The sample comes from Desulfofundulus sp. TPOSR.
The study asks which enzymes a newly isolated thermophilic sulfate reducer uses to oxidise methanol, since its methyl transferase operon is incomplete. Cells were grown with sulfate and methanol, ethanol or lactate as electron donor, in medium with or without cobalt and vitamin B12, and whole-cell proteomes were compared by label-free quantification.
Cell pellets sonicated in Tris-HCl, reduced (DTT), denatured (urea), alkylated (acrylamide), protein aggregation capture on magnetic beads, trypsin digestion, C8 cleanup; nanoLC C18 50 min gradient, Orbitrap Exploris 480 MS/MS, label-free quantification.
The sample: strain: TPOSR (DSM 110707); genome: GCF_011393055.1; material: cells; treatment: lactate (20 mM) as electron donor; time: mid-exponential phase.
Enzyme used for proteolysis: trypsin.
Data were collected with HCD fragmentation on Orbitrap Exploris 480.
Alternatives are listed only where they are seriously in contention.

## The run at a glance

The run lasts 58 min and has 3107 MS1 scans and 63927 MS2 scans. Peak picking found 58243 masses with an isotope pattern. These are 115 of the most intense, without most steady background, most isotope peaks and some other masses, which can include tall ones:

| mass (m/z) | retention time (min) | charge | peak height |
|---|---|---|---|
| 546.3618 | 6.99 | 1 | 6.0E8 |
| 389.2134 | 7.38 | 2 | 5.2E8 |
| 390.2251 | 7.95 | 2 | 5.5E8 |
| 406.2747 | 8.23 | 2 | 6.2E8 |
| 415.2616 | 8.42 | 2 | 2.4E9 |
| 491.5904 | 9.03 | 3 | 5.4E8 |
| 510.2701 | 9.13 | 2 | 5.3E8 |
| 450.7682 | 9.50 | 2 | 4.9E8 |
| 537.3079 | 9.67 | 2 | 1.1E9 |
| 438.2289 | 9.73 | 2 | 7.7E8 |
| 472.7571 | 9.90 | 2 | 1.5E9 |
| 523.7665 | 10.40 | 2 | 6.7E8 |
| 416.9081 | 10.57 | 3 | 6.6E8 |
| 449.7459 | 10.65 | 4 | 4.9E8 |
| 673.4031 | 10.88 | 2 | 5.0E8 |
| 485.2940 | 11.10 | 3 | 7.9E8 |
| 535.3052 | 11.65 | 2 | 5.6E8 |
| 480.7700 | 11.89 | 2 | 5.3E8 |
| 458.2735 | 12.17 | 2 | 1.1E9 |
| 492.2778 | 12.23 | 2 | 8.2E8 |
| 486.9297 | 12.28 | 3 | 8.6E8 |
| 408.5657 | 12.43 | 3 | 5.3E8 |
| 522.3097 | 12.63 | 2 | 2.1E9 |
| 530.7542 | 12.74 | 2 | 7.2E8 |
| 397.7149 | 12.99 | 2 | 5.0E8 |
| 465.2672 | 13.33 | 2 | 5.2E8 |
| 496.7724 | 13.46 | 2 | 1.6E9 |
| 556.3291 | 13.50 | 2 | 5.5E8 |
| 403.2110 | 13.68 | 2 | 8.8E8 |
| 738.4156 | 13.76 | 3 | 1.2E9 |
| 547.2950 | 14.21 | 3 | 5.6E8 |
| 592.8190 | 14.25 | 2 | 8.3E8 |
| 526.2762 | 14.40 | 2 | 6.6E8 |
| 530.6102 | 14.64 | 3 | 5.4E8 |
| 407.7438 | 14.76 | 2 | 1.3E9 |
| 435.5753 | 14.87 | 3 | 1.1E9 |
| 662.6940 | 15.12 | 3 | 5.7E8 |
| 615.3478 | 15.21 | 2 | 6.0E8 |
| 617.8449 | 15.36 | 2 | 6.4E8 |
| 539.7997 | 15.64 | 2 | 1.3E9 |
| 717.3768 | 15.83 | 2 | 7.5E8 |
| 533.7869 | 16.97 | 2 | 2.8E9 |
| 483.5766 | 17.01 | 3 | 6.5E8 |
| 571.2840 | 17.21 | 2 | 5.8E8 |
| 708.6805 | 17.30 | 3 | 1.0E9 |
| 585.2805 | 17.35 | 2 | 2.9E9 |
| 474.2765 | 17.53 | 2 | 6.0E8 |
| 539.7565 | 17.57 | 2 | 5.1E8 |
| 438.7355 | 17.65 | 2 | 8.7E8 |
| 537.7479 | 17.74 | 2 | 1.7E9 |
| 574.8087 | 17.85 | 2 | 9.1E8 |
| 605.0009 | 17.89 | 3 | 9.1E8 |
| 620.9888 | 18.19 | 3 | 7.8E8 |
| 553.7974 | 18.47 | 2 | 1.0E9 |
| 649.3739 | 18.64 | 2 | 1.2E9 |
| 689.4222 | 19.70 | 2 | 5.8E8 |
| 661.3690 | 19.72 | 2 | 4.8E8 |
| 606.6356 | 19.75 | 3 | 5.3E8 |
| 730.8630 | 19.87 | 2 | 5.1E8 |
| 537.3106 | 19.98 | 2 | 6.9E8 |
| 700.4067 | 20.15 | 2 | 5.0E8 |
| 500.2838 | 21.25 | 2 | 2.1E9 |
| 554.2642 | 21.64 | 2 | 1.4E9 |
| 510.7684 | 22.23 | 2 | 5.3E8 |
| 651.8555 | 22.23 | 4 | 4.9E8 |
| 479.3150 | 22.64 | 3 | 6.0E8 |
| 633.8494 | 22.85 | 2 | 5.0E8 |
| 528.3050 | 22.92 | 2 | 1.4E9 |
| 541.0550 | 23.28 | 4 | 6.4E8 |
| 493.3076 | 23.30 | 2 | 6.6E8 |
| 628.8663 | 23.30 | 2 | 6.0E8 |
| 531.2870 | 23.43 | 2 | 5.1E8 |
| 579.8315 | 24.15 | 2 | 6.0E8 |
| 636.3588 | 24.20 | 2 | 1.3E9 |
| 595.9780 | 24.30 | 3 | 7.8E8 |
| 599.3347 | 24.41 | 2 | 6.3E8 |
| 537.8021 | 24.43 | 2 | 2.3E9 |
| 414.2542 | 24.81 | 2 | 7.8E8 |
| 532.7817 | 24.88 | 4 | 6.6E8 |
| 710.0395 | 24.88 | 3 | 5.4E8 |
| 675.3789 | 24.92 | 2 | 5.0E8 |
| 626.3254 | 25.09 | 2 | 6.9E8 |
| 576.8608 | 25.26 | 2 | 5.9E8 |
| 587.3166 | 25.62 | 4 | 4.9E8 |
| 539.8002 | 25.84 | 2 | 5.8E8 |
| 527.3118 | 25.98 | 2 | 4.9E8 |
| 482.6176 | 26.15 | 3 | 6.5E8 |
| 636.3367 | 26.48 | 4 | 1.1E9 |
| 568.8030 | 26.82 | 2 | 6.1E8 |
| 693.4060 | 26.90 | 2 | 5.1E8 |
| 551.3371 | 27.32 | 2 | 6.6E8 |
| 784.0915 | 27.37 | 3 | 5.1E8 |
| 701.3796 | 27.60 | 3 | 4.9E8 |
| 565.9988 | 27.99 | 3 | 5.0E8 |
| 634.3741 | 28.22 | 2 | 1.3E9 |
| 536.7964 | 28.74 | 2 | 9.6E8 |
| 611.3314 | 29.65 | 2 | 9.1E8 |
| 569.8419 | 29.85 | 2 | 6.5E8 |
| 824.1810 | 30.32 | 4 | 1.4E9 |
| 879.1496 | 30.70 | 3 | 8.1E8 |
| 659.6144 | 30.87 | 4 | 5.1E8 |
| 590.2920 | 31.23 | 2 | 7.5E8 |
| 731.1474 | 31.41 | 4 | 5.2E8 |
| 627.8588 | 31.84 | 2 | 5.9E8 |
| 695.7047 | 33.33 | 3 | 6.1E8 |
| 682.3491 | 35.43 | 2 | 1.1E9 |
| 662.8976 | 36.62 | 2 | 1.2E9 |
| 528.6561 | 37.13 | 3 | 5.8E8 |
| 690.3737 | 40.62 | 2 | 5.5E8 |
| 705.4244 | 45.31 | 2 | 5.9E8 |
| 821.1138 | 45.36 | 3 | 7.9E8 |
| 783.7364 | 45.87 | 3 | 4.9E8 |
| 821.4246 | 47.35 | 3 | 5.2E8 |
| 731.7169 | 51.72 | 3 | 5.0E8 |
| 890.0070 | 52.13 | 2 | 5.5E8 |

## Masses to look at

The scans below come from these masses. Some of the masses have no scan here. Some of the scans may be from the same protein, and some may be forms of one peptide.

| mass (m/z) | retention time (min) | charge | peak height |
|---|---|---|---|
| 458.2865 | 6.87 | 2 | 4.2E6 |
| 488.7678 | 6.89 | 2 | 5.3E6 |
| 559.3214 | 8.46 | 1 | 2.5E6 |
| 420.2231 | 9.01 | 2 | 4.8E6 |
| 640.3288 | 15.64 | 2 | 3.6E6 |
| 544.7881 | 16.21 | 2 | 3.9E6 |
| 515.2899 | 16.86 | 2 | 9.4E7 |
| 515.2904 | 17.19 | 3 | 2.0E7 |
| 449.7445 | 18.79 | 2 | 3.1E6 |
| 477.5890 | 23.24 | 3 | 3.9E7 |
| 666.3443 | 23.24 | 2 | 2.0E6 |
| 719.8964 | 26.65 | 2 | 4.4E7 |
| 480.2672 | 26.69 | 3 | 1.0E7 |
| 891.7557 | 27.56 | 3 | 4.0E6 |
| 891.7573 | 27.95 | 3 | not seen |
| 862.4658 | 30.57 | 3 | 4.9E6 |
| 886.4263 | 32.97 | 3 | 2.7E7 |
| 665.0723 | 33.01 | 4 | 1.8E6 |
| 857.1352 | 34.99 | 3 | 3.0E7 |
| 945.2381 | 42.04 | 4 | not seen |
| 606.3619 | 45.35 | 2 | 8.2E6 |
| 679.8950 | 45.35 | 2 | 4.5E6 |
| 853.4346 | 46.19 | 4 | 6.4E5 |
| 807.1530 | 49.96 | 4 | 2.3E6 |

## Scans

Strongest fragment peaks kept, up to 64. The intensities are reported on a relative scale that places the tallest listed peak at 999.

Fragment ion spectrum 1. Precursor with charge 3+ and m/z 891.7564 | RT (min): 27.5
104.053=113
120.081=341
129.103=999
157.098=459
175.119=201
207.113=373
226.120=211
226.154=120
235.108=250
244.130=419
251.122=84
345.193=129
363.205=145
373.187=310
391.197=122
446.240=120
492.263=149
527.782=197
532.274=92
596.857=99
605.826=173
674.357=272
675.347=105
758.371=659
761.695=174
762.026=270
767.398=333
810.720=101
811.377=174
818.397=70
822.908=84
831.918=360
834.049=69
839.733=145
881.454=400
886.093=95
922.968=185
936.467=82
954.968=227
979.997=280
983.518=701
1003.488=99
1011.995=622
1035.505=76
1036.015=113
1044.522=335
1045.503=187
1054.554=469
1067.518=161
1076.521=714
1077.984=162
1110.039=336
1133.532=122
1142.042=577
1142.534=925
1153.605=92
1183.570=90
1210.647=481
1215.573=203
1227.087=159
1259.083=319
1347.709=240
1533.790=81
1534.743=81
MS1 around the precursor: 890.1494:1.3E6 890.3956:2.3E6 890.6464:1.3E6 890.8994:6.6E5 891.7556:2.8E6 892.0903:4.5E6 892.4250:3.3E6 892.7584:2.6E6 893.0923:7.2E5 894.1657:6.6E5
Peak identities: -
Proposed peptides: unknown

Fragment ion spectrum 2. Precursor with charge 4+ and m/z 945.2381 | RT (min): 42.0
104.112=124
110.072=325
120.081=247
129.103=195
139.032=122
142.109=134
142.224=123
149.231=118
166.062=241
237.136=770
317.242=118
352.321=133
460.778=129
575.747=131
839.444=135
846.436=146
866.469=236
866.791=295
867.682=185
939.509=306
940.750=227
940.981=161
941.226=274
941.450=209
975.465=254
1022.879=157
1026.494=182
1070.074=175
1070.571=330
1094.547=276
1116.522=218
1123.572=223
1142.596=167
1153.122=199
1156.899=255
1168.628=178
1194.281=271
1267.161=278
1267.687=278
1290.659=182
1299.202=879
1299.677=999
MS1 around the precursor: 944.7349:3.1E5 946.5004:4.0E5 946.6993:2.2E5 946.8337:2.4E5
Peak identities: -
Proposed peptides: no confident match

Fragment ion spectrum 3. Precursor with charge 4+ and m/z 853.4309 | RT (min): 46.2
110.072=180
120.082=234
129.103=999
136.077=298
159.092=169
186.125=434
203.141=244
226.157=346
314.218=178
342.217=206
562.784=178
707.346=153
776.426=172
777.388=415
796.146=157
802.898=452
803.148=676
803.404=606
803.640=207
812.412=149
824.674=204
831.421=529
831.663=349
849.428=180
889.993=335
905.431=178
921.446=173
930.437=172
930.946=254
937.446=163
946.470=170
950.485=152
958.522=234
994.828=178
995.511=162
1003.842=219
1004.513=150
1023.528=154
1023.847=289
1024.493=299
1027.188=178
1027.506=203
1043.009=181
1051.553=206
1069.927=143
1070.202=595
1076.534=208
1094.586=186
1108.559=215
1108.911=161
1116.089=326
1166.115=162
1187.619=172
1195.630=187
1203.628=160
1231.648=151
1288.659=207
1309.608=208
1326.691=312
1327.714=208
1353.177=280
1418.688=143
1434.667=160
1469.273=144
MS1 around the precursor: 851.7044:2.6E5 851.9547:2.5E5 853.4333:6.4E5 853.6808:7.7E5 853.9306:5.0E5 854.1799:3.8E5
Peak identities: -
Proposed peptides: no reliable match

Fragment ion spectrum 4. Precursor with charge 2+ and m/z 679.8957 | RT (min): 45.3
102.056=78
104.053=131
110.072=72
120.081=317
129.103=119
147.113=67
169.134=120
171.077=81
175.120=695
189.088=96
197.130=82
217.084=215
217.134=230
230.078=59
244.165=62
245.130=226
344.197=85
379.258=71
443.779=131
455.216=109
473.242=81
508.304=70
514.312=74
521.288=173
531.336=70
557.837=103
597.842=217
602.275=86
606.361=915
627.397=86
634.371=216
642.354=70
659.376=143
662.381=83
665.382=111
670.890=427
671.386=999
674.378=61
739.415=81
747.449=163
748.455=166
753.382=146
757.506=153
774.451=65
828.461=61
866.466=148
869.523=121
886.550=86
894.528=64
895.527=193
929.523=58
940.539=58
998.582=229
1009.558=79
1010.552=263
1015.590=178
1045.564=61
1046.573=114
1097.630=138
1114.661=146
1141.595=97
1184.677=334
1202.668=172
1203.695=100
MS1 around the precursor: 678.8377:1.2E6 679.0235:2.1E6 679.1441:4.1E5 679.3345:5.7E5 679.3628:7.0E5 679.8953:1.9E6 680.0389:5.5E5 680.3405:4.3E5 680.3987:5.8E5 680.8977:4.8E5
Peak identities: {"y1": 175.120, "y4": 531.336, "y6": 757.506, "y6^2": 379.258, "y7": 886.550, "y7^2": 443.779, "y8": 1015.590, "y8^2": 508.304, "y9": 1114.661, "y9^2": 557.837, "y10^2": 606.361, "b2": 245.130, "b3": 344.197, "b4": 473.242, "b5": 602.275, "b7": 828.461, "b10": 1184.677, "y4-NH3": 514.312, "y5-NH3": 627.397, "y7-NH3": 869.523, "y8-NH3": 998.582, "y9-NH3": 1097.630, "y10-NH3^2": 597.842, "b9-H2O": 1010.552, "a2": 217.134, "p-H2O^2": 670.890, "p-NH3^2": 671.386, "PV-CO internal": 169.134, "PV internal": 197.130, "PVEE internal": 455.216, "Imm-E": 102.056, "Imm-F": 120.081}
Proposed peptides: {"FPVEELLSLRR": "99%"}

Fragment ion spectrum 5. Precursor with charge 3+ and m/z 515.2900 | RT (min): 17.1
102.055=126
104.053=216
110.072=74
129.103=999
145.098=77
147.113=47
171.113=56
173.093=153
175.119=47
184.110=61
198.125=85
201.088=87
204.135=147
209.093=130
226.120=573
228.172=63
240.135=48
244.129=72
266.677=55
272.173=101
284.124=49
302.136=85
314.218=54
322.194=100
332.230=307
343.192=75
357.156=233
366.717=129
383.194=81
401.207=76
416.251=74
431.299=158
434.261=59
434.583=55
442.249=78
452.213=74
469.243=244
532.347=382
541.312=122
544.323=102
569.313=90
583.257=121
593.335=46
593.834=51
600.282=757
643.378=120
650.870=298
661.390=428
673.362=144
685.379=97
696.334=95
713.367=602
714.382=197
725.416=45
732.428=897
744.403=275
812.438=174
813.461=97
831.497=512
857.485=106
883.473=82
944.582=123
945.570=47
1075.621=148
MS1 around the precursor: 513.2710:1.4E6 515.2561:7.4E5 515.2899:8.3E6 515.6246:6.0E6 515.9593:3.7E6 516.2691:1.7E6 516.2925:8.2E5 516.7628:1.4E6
Peak identities: {"y1": 147.113, "y2": 204.135, "y3": 332.230, "y4": 431.299, "y5": 532.347, "y5^2": 266.677, "y6": 661.390, "y7": 732.428, "y7^2": 366.717, "y8": 831.497, "y8^2": 416.251, "y9": 944.582, "b5": 600.282, "b6": 713.367, "b7": 812.438, "b8": 883.473, "y1-H2O": 129.103, "y3-H2O": 314.218, "y6-H2O": 643.378, "y6-H2O^2": 322.194, "b5-NH3": 583.257, "b6-NH3": 696.334, "VA internal": 171.113, "AE-CO internal": 173.093, "PQ-CO internal": 198.125, "AE internal": 201.088, "PQ internal": 226.120, "VK internal": 228.172, "AET-H2O internal": 284.124, "AET internal": 302.136, "VAET internal": 401.207, "Imm-E": 102.055, "Imm-M": 104.053}
Proposed peptides: {"[Acetyl]-GKPQM[Oxidation]IVAETVKGK": "95%"}

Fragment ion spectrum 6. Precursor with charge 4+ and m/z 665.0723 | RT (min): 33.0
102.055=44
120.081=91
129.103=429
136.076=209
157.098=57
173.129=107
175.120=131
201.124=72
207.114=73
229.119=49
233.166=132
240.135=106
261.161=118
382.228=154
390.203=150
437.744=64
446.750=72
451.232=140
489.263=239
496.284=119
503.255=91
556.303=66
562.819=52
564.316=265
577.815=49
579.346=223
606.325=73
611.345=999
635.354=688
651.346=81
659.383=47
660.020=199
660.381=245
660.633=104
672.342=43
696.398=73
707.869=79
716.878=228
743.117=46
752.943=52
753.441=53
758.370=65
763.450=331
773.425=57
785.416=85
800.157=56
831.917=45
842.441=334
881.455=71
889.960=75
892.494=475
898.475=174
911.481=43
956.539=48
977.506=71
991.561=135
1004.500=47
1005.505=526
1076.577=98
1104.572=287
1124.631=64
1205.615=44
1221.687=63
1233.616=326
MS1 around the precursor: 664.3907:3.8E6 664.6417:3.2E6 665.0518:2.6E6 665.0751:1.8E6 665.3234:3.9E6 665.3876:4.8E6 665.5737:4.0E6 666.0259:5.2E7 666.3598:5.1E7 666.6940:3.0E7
Peak identities: -
Proposed peptides: unknown

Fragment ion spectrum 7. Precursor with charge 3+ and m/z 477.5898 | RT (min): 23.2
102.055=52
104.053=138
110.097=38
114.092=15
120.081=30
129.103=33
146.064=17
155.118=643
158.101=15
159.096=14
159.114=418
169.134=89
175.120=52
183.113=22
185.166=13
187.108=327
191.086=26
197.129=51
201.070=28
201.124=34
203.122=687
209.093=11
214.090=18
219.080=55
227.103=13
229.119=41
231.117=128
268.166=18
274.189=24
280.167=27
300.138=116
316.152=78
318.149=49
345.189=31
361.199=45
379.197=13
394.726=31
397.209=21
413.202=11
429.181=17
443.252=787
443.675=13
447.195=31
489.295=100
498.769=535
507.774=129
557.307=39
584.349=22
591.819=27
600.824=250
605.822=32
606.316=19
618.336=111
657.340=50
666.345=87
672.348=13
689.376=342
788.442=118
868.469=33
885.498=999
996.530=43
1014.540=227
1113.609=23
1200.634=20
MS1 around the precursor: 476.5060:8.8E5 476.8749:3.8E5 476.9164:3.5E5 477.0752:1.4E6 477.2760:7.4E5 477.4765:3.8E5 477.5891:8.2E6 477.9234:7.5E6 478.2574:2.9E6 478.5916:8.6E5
Peak identities: {"y1": 175.120, "y2": 361.199, "y3": 489.295, "y4": 618.336, "y5": 689.376, "y5^2": 345.189, "y6": 788.442, "y6^2": 394.726, "y7": 885.498, "y7^2": 443.252, "y8": 1014.540, "y8^2": 507.774, "y9": 1113.609, "y9^2": 557.307, "y10": 1200.634, "y10^2": 600.824, "y11^2": 666.345, "b2": 231.117, "b3": 318.149, "y5-NH3": 672.348, "y7-NH3": 868.469, "y8-H2O": 996.530, "y8-H2O^2": 498.769, "y10-H2O^2": 591.819, "y11-H2O^2": 657.340, "b3-H2O": 300.138, "a2": 203.122, "SV-CO internal": 159.114, "PV-CO internal": 169.134, "SV internal": 187.108, "MS-CO internal": 191.086, "PV internal": 197.129, "MS-H2O internal": 201.070, "VE-CO internal": 201.124, "EP-H2O internal": 209.093, "MS internal": 219.080, "EP internal": 227.103, "VE internal": 229.119, "PVA internal": 268.166, "SVE internal": 316.152, "EPVA internal": 397.209, "SVEP internal": 413.202, "MSVE internal": 447.195, "Imm-E": 102.055, "Imm-M": 104.053}
Proposed peptides: {"VMSVEPVAEKWR": "99%"}

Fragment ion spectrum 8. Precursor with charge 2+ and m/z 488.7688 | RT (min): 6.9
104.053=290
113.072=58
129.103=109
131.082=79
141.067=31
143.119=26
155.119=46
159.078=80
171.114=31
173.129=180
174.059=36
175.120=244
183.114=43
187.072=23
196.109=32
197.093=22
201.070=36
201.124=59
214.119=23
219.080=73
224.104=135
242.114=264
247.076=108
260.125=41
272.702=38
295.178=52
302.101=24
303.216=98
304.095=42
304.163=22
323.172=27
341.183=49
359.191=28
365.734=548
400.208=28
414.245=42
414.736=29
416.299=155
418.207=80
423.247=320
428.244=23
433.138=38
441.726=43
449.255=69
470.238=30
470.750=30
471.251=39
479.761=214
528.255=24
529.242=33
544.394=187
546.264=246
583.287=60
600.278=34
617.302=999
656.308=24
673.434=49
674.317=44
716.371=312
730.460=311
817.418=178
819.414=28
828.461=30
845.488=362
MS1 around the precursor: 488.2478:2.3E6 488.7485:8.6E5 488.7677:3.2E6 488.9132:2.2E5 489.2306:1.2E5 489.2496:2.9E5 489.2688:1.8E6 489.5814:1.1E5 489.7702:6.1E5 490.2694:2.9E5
Peak identities: {"y1": 175.120, "y2": 303.216, "y3": 416.299, "y4": 544.394, "y4^2": 272.702, "y5": 673.434, "y6": 730.460, "y6^2": 365.734, "y7": 845.488, "y7^2": 423.247, "b2": 247.076, "b3": 304.095, "b4": 433.138, "b6": 674.317, "y7-NH3": 828.461, "y7-H2O^2": 414.245, "y7-NH3^2": 414.736, "b6-H2O": 656.308, "a2": 219.080, "p-H2O^2": 479.761, "GE internal": 187.072, "DGE internal": 302.101, "Imm-M": 104.053}
Proposed peptides: {"MDGEKIKR": "99%"}
Likely interfering peptide: GTTVAQNER, charge 2, m/z 488.25; its peaks: b2 159.078, b3 260.125, y2 304.163, y3 418.207, y4 546.264, y5 617.302, y6 716.371, y7 817.418

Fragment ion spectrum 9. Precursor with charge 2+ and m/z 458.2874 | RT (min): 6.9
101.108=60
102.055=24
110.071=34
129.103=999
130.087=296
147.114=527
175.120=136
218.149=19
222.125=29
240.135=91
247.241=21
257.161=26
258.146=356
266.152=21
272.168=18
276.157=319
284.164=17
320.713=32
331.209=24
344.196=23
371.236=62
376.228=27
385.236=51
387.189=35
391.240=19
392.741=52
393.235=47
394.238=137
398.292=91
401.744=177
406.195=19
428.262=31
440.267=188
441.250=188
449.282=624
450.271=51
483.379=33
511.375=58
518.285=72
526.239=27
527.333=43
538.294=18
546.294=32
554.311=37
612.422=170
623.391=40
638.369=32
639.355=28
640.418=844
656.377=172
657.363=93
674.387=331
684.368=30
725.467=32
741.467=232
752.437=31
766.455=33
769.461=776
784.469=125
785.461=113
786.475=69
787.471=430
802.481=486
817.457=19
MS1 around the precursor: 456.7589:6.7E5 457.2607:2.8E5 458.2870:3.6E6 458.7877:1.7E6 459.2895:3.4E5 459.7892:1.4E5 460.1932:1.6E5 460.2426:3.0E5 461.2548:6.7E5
Peak identities: {"y1": 147.114, "y2": 276.157, "y4": 518.285, "y5": 674.387, "y6": 802.481, "y6^2": 401.744, "b3": 398.292, "b4": 511.375, "b5": 640.418, "b5^2": 320.713, "b6": 769.461, "b6^2": 385.236, "y1-H2O": 129.103, "y1-NH3": 130.087, "y2-H2O": 258.146, "y3-H2O": 387.189, "y5-H2O": 656.377, "y5-NH3": 657.363, "y6-H2O": 784.469, "y6-NH3": 785.461, "y6-H2O^2": 392.741, "y6-NH3^2": 393.235, "b5-NH3": 623.391, "b6-NH3": 752.437, "b6-H2O^2": 376.228, "a4": 483.379, "a5": 612.422, "a6": 741.467, "p-H2O^2": 449.282, "KRLE internal": 527.333, "Imm-K": 101.108, "Imm-E": 102.055}
Proposed peptides: {"IKRLEEK": "99%"}

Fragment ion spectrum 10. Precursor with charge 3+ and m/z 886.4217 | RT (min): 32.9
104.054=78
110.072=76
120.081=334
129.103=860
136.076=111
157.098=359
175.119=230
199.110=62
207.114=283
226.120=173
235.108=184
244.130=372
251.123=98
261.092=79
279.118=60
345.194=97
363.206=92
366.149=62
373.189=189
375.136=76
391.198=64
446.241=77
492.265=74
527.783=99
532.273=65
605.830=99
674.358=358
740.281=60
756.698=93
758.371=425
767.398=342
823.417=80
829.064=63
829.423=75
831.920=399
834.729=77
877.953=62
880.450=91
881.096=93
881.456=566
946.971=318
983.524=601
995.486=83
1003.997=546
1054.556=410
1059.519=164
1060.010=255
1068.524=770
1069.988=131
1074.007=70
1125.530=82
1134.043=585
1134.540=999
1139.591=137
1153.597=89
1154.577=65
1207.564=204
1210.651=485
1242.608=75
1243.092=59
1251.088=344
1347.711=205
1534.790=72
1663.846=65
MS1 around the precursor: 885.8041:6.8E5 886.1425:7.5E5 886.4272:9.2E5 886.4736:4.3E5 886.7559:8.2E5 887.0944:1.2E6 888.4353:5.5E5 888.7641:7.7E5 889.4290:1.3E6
Peak identities: -
Proposed peptides: not identified

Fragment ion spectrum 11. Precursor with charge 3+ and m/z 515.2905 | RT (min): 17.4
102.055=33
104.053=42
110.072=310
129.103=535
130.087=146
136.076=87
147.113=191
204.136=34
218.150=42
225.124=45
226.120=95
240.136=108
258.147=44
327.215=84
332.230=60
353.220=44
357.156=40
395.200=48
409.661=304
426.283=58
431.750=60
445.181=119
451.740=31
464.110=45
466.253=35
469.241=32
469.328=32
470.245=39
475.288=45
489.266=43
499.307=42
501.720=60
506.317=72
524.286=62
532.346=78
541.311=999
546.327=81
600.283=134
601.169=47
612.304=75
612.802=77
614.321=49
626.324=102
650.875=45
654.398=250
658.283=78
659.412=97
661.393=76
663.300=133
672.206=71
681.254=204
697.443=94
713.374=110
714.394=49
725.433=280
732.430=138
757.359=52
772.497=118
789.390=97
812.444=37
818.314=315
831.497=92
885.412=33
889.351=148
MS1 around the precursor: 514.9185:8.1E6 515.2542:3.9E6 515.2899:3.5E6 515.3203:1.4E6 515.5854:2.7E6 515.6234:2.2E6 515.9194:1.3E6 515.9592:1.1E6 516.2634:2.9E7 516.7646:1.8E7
Same precursor as scan 5 and at about the same time. A modification may sit on another residue here, which would move the fragments between the two sites. Shared peaks include that scan's b7, y1, y2, y3, y5, y6, y7 and y8.
Peak identities: {"y1": 147.113, "y2": 204.136, "y3": 332.230, "y5": 532.346, "y6": 661.393, "y7": 732.430, "y8": 831.497, "b5": 600.283, "b6": 713.374, "b7": 812.444, "y1-H2O": 129.103, "y1-NH3": 130.087, "Imm-E": 102.055, "Imm-M": 104.053}
Proposed peptides: {"GK[Acetyl]PQM[Oxidation]IVAETVKGK": "55%", "[Acetyl]-GKPQM[Oxidation]IVAETVKGK": "45%"}

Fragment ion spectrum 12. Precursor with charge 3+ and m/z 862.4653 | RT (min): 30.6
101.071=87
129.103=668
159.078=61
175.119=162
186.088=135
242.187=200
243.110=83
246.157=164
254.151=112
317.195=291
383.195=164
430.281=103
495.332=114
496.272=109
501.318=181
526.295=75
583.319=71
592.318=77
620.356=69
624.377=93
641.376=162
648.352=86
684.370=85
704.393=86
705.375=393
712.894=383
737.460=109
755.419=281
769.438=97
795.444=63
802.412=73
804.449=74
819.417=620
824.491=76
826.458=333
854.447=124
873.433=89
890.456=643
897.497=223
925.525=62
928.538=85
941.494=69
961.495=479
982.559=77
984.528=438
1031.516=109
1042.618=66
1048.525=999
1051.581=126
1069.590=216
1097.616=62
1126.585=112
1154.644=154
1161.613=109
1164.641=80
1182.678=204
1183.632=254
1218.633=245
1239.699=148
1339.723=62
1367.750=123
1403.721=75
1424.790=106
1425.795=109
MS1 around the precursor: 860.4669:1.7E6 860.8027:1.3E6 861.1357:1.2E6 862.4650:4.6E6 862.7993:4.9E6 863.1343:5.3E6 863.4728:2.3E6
Peak identities: {"y1": 175.119, "y2": 246.157, "y3": 317.195, "y4": 430.281, "y5": 501.318, "y6": 648.352, "y7": 705.375, "y8": 819.417, "y9": 890.456, "y10": 961.495, "y11": 1048.525, "y12": 1161.613, "y13": 1218.633, "y15": 1403.721, "y17^2": 802.412, "b2": 242.187, "b5": 495.332, "b6": 624.377, "b7": 737.460, "b8": 824.491, "b10": 982.559, "b11": 1069.590, "b12": 1182.678, "b13": 1239.699, "b13^2": 620.356, "b14": 1367.750, "b15": 1424.790, "b15^2": 712.894, "b16^2": 769.438, "y7-CH4SO": 641.376, "y8-CH4SO": 755.419, "y9-CH4SO": 826.458, "y9-NH3": 873.433, "y10-CH4SO": 897.497, "y11-CH4SO": 984.528, "y12-CH4SO": 1097.616, "y15-CH4SO": 1339.723, "b11-H2O": 1051.581, "b11-H2O^2": 526.295, "b17-NH3^2": 804.449, "b24-NH3^2": 1126.585, "TG internal": 159.078, "GQ internal": 186.088, "GQG internal": 243.110, "PGV internal": 254.151, "PGVE internal": 383.195, "Imm-Q": 101.071, "b15 13C": 1425.795}
Proposed peptides: {"KLPGVELSTGSLGQGLSAANGM[Oxidation]ALAAR": "99%"}

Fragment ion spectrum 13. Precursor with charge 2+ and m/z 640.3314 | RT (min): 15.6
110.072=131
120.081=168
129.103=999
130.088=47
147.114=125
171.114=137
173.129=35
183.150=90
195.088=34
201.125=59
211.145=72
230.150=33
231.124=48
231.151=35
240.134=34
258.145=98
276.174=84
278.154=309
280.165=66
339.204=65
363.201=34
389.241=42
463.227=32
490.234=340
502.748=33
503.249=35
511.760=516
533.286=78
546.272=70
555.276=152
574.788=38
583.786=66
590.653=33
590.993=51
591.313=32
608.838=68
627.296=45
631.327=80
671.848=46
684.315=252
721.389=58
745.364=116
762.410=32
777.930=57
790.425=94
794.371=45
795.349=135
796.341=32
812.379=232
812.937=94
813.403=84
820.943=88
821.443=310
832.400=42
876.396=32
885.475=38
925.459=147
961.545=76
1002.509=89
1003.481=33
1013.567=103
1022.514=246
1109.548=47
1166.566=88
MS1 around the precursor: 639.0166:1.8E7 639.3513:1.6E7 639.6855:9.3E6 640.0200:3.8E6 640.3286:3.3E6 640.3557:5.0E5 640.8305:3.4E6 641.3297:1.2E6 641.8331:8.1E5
Peak identities: {"y1": 147.114, "y2": 278.154, "y4": 490.234, "y5": 627.296, "y6": 684.315, "y7": 812.379, "y8": 925.459, "y9": 1022.514, "y9^2": 511.760, "y10": 1109.548, "y10^2": 555.276, "y11": 1166.566, "y11^2": 583.786, "b2": 171.114, "b3": 258.145, "b8": 790.425, "b10": 1002.509, "y1-H2O": 129.103, "y1-NH3": 130.088, "y7-H2O": 794.371, "y7-NH3": 795.349, "y9-NH3^2": 503.249, "y10-H2O^2": 546.272, "y11-H2O^2": 574.788, "b3-H2O": 240.134, "a3": 230.150, "p-H2O^2": 631.327, "PL-CO internal": 183.150, "GH internal": 195.088, "PL internal": 211.145, "PLQ internal": 339.204, "PLQGH internal": 533.286, "Imm-H": 110.072}
Proposed peptides: {"LGSPLQGHPDMK": "99%"}

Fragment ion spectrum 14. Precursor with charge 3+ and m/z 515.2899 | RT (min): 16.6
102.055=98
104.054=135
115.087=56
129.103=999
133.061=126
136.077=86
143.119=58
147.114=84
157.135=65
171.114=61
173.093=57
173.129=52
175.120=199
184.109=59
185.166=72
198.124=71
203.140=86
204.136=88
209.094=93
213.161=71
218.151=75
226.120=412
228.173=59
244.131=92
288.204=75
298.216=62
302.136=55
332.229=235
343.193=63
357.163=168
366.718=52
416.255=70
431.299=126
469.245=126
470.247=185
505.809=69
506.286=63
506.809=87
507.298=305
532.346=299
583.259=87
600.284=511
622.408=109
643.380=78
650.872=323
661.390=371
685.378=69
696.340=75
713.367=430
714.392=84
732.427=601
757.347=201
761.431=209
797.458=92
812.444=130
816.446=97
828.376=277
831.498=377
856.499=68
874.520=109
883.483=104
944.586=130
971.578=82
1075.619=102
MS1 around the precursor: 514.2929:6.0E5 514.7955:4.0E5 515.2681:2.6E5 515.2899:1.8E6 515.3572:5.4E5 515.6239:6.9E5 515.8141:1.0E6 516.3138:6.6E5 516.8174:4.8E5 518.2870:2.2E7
Same precursor as scan 5. The peaks in common include that scan's y4, y5, y6, y7, y7^2, y8, y8^2 and y9.
Peak identities: {"y1": 147.114, "y2": 204.136, "y3": 332.229, "y4": 431.299, "y5": 532.346, "y6": 661.390, "y7": 732.427, "y7^2": 366.718, "y8": 831.498, "y8^2": 416.255, "y9": 944.586, "b5": 600.284, "b6": 713.367, "b7": 812.444, "b8": 883.483, "y1-H2O": 129.103, "y6-H2O": 643.380, "b5-NH3": 583.259, "b6-NH3": 696.340, "a6": 685.378, "VA-CO internal": 143.119, "VA internal": 171.114, "IV-CO internal": 185.166, "PQ-CO internal": 198.124, "IV internal": 213.161, "PQ internal": 226.120, "VK internal": 228.173, "AET internal": 302.136, "Imm-E": 102.055, "Imm-M": 104.054}
Proposed peptides: {"[Acetyl]-GKPQM[Oxidation]IVAETVKGK": "85%", "GK[Acetyl]PQM[Oxidation]IVAETVKGK": "10%"}

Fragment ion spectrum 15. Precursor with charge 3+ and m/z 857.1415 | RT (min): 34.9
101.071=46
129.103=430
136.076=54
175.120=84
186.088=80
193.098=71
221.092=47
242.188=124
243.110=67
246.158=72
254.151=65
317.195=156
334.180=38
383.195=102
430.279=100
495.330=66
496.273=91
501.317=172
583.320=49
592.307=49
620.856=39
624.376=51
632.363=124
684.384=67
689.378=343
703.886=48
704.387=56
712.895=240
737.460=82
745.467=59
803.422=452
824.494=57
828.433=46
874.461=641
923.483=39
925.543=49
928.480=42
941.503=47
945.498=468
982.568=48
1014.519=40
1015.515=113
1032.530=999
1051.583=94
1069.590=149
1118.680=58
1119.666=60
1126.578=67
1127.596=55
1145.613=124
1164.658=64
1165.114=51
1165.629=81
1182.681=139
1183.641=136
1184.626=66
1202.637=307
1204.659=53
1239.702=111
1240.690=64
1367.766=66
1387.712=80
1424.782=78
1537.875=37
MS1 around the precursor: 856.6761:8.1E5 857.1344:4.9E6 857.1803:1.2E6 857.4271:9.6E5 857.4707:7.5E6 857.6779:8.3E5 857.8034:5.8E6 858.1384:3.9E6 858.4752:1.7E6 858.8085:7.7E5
Compared with scan 12, this peptide measures about 15.97 Da lighter. Shared peaks include scan 12's b14, b15, b15^2, y1, y2, y3, y4 and y5. Shifted by that mass: that scan's y13 to 1202.637.
Peak identities: {"y1": 175.120, "y2": 246.158, "y3": 317.195, "y4": 430.279, "y5": 501.317, "y6": 632.363, "y7": 689.378, "y8": 803.422, "y9": 874.461, "y10": 945.498, "y11": 1032.530, "y12": 1145.613, "y13": 1202.637, "y15": 1387.712, "b2": 242.188, "b5": 495.330, "b6": 624.376, "b7": 737.460, "b8": 824.494, "b9": 925.543, "b10": 982.568, "b11": 1069.590, "b12": 1182.681, "b13": 1239.702, "b14": 1367.766, "b14^2": 684.384, "b15": 1424.782, "b15^2": 712.895, "b16": 1537.875, "y10-NH3": 928.480, "y11-H2O": 1014.519, "y12-H2O": 1127.596, "y13-H2O": 1184.626, "b11-H2O": 1051.583, "b12-H2O": 1164.658, "b15-H2O^2": 703.886, "b15-NH3^2": 704.387, "GQ internal": 186.088, "GQG internal": 243.110, "PGV internal": 254.151, "PGVE internal": 383.195, "Imm-Q": 101.071}
Proposed peptides: {"KLPGVELSTGSLGQGLSAANGMALAAR": "90%"}

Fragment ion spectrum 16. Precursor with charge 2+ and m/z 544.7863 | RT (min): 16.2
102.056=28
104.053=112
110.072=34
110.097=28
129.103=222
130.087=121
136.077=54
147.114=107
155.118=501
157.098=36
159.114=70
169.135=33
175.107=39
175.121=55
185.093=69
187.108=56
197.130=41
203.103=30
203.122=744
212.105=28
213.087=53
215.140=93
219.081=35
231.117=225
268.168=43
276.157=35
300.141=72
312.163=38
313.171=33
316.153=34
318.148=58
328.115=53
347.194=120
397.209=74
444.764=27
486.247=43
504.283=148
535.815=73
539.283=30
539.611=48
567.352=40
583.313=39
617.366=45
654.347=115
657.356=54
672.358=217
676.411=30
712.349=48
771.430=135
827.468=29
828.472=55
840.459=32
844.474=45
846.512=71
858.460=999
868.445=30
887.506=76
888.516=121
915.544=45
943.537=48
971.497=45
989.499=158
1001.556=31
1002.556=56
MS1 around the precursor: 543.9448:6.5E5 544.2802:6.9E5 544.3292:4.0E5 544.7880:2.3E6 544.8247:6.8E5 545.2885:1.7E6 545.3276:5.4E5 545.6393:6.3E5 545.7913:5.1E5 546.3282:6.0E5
Against scan 7, the neutral mass is about 342.19 Da lighter. Shared peaks include that scan's b2 and b3. Shifted by that mass: that scan's y5 to 347.194 (y3 here), y8 to 672.358 (y6 here), y9 to 771.430 (y7 here), y10 to 858.460 (y8 here).
Peak identities: {"y1": 147.114, "y2": 276.157, "y3": 347.194, "y6": 672.358, "y7": 771.430, "y8": 858.460, "y9": 989.499, "b2": 231.117, "b3": 318.148, "y1-H2O": 129.103, "y1-NH3": 130.087, "y6-H2O": 654.347, "y9-H2O": 971.497, "y9-H2O^2": 486.247, "b3-H2O": 300.141, "a2": 203.122, "SV-CO internal": 159.114, "PV-CO internal": 169.135, "SV internal": 187.108, "PV internal": 197.130, "MS internal": 219.081, "PVA internal": 268.168, "SVE internal": 316.153, "EPVA internal": 397.209, "Imm-E": 102.056, "Imm-M": 104.053}
Proposed peptides: {"VMSVEPVAEK": "99%"}

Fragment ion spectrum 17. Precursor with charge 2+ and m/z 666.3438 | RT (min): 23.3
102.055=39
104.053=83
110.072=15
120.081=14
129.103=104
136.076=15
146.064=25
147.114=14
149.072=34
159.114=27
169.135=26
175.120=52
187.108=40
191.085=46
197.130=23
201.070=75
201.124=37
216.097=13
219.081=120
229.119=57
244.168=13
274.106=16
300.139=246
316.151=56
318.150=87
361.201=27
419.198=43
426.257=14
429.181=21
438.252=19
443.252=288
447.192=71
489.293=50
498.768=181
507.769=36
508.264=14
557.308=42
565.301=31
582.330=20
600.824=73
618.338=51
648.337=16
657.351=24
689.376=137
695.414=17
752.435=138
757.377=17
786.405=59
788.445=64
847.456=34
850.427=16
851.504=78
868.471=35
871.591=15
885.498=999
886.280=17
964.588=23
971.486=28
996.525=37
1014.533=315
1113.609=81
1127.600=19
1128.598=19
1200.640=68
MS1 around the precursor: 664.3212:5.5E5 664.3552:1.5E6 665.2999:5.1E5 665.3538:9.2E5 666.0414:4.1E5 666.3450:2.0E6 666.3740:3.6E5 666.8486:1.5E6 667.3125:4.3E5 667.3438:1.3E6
Relative to scan 7, this peptide measures about 99.07 Da lighter. The two peak together, so the shorter may have broken off the longer in the ion source. The peaks in common include scan 7's y7, y7^2, y8, y8^2, y9, y9^2, y10 and y10^2. Shifted by that mass: that scan's b3 to 219.081 (b2 here).
Peak identities: {"y1": 175.120, "y2": 361.201, "y3": 489.293, "y4": 618.338, "y5": 689.376, "y6": 788.445, "y7": 885.498, "y7^2": 443.252, "y8": 1014.533, "y8^2": 507.769, "y9": 1113.609, "y9^2": 557.308, "y10": 1200.640, "y10^2": 600.824, "b2": 219.081, "b3": 318.150, "b4": 447.192, "b9": 971.486, "y7-NH3": 868.471, "y8-H2O": 996.525, "y8-H2O^2": 498.768, "b2-H2O": 201.070, "b3-H2O": 300.139, "b4-H2O": 429.181, "a2": 191.085, "a4": 419.198, "SV-CO internal": 159.114, "PV-CO internal": 169.135, "SV internal": 187.108, "PV internal": 197.130, "VE-CO internal": 201.124, "VE internal": 229.119, "SVE internal": 316.151, "Imm-E": 102.055, "Imm-M": 104.053}
Proposed peptides: {"MSVEPVAEKWR": "99%"}

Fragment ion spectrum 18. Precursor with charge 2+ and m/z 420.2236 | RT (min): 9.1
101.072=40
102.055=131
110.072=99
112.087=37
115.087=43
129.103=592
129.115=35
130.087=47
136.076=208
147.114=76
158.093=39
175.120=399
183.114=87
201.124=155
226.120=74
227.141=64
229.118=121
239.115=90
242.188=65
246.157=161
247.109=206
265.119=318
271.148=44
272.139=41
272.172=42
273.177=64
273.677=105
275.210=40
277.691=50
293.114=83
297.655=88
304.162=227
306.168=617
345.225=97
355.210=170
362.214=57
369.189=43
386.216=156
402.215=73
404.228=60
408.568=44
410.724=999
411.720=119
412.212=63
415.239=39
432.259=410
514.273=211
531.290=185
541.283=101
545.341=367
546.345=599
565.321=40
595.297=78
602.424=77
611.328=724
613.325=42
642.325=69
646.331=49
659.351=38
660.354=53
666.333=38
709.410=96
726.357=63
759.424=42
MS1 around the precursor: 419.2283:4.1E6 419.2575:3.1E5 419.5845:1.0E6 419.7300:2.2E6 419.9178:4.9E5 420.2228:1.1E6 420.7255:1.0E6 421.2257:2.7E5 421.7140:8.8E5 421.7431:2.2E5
Peak identities: {"y1": 175.120, "y2": 272.172, "y3": 386.216, "y4": 514.273, "y5": 611.328, "y5^2": 306.168, "y6": 726.357, "b2": 229.118, "y1-NH3": 158.093, "y3-NH3": 369.189, "y5-NH3^2": 297.655, "a2": 201.124, "Imm-Q": 101.072, "Imm-R-NH3": 112.087, "Imm-R": 129.115}
Proposed peptides: {"IDPQNPR": "95%"}

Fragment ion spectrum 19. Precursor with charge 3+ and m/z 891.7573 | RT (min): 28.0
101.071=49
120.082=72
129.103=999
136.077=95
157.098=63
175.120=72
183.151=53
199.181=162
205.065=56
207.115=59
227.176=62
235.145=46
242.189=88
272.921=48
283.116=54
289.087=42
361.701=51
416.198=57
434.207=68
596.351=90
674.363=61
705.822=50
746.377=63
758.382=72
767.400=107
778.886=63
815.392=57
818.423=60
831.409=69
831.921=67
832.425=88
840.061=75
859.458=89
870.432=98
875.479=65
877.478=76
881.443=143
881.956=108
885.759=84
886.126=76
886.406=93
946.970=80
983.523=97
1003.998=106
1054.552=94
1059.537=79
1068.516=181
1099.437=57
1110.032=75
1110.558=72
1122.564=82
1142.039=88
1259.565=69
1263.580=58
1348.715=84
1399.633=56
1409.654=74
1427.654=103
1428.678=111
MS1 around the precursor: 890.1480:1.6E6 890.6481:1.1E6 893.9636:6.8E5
Peak identities: -
Proposed peptides: unidentified

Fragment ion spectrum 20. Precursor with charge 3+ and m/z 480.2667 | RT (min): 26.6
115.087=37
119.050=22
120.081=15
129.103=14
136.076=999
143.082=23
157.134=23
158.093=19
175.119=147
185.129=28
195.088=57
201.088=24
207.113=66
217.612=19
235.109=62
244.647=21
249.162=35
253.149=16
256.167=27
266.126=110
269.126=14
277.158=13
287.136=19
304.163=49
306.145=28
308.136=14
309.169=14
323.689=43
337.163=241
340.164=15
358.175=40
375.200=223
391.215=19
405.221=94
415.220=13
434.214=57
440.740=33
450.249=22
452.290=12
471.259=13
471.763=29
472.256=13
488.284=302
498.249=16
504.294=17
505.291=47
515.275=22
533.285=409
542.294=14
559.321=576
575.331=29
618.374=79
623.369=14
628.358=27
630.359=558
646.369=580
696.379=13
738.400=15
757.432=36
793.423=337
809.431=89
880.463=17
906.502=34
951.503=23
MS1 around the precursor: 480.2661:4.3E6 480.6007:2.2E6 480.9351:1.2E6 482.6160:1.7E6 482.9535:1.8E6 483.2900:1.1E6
Peak identities: {"y1": 175.119, "y2": 304.163, "y3": 375.200, "y4": 488.284, "y4^2": 244.647, "y5": 559.321, "y6": 630.359, "y7": 793.423, "y8": 906.502, "b2": 195.088, "b3": 266.126, "b4": 337.163, "b5": 434.214, "b5^2": 217.612, "b6": 533.285, "b7": 646.369, "b7^2": 323.689, "b8": 809.431, "b8^2": 405.221, "b9": 880.463, "b9^2": 440.740, "b10": 951.503, "y1-NH3": 158.093, "y2-NH3": 287.136, "y3-NH3": 358.175, "y4-NH3": 471.259, "y5-NH3": 542.294, "b6-H2O": 515.275, "b7-H2O": 628.358, "a4": 309.169, "a6": 505.291, "a7": 618.374, "AA-CO internal": 115.087, "AA internal": 143.082, "AL-CO internal": 157.134, "AL internal": 185.129, "AE internal": 201.088, "YA-CO internal": 207.113, "YA internal": 235.109, "LY-CO internal": 249.162, "AAL internal": 256.167, "LY internal": 277.158, "YAA internal": 306.145, "Imm-Y": 136.076}
Proposed peptides: {"GHAAPVLYAALAER": "99%"}

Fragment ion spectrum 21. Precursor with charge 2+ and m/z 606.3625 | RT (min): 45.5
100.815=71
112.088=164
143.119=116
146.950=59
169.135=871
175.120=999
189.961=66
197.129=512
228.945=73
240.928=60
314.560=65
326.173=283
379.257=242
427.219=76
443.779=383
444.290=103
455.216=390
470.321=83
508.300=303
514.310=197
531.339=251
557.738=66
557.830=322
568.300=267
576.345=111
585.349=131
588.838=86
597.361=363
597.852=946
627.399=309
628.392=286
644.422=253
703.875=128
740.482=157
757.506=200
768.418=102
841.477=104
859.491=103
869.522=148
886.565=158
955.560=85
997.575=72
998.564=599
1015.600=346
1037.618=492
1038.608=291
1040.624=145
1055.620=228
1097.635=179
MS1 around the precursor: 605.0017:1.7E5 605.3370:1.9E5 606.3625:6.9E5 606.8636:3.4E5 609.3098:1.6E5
Against scan 4, the neutral mass is about 147.07 Da lighter. The two peak together, so the shorter may have broken off the longer in the ion source. Recurring here: that scan's y1, y4, y6, y6^2, y7^2, y8, y8^2 and y9^2. Moved by the same mass: scan 4's b3 to 197.129 (b2 here), b4 to 326.173 (b3 here), b5 to 455.216 (b4 here).
Peak identities: {"y1": 175.120, "y4": 531.339, "y5": 644.422, "y6": 757.506, "y6^2": 379.257, "y7^2": 443.779, "y8": 1015.600, "y8^2": 508.300, "y9^2": 557.830, "b2": 197.129, "b3": 326.173, "b4": 455.216, "b5": 568.300, "b7": 768.418, "y4-NH3": 514.310, "y5-NH3": 627.399, "y6-NH3": 740.482, "y7-NH3": 869.522, "y8-H2O": 997.575, "y8-NH3": 998.564, "y9-NH3": 1097.635, "a2": 169.135, "a4": 427.219, "p-H2O^2": 597.361, "p-NH3^2": 597.852, "Imm-R-NH3": 112.088}
Proposed peptides: {"PVEELLSLRR": "99%"}

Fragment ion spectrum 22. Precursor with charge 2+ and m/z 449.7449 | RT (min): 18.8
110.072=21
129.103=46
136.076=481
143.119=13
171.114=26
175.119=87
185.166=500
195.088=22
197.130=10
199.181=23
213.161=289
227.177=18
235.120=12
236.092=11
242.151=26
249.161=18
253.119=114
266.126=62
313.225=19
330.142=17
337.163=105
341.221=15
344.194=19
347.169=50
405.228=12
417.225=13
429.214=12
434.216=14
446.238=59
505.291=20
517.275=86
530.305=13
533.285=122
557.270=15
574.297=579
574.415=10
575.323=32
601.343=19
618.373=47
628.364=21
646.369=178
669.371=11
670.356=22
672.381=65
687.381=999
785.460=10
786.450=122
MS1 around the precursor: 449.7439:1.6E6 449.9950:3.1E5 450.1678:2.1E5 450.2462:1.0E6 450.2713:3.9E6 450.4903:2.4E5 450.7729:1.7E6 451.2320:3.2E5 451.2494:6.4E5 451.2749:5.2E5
Against scan 20, this peptide measures about 540.30 Da lighter. The peaks in common include scan 20's b2, b3, b4, b5, b6 and b7. Shifted by that mass: scan 20's y7 to 253.119 (y2 here).
Peak identities: {"y2": 253.119, "b2": 195.088, "b3": 266.126, "b4": 337.163, "b5": 434.216, "b6": 533.285, "b7": 646.369, "b7-H2O": 628.364, "a6": 505.291, "a7": 618.373, "Imm-H": 110.072, "Imm-Y": 136.076}
Proposed peptides: {"GHAAPVLYA": "99%"}

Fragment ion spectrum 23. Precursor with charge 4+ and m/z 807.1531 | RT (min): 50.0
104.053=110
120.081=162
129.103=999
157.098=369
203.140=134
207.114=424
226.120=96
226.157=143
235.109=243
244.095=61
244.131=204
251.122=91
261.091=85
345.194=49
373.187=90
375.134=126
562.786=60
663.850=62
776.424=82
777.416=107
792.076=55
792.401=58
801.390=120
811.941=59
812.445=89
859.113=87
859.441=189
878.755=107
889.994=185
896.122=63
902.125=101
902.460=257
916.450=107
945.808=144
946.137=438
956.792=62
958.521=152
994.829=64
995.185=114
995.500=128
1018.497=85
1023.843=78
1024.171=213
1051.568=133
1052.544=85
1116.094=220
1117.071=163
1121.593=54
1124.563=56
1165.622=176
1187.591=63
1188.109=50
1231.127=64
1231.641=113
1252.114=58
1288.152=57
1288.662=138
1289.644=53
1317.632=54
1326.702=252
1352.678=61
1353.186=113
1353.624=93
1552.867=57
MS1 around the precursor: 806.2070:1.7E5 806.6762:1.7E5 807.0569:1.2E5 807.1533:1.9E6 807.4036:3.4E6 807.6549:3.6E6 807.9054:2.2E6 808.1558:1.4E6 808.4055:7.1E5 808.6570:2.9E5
Peak identities: -
Proposed peptides: unknown

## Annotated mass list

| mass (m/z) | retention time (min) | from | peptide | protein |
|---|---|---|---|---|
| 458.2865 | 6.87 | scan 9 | IKRLEEK | Transketolase (A0A1M6C1U9) |
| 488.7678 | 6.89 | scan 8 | MDGEKIKR | Transketolase (A0A1M6C1U9) |
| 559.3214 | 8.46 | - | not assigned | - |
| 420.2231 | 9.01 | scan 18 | IDPQNPR | Transketolase (A0A1M6C1U9) |
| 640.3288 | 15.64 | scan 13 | LGSPLQGHPDMK | Transketolase (A0A1M6C1U9) |
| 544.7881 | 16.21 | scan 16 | VMSVEPVAEK | Transketolase (A0A1M6C1U9) |
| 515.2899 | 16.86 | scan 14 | [Acetyl]-GKPQM[Oxidation]IVAETVKGK (site uncertain) | a variant or close relative of Transketolase (A0A1M6C1U9) |
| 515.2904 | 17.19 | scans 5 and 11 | [Acetyl]-GKPQM[Oxidation]IVAETVKGK | a variant or close relative of Transketolase (A0A1M6C1U9) |
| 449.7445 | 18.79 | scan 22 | GHAAPVLYA | Transketolase (A0A1M6C1U9) |
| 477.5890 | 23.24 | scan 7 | VMSVEPVAEKWR | Transketolase (A0A1M6C1U9) |
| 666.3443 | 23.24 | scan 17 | MSVEPVAEKWR | Transketolase (A0A1M6C1U9) |
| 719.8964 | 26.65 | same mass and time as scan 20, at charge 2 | GHAAPVLYAALAER | Transketolase (A0A1M6C1U9) |
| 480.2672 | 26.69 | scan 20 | GHAAPVLYAALAER | Transketolase (A0A1M6C1U9) |
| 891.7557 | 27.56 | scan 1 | not assigned | - |
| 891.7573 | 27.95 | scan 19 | not assigned | - |
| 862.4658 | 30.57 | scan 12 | KLPGVELSTGSLGQGLSAANGM[Oxidation]ALAAR | Transketolase (A0A1M6C1U9) |
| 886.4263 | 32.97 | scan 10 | not assigned | - |
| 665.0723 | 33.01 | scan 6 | not assigned | - |
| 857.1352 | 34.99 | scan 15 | KLPGVELSTGSLGQGLSAANGMALAAR | Transketolase (A0A1M6C1U9) |
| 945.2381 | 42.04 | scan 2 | not assigned | - |
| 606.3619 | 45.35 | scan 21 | PVEELLSLRR | Transketolase (A0A1M6C1U9) |
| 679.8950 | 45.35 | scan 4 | FPVEELLSLRR | Transketolase (A0A1M6C1U9) |
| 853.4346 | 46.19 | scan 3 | not assigned | - |
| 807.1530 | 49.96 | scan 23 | not assigned | - |

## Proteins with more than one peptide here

- Scans 4, 5, 7, 8, 9, 11, 12, 13, 14, 15, 16, 17, 18, 20, 21 and 22: 13 peptides of Transketolase (SAMN02745219_00565, A0A1M6C1U9, Desulfofundulus thermosubterraneus) or of its close relatives.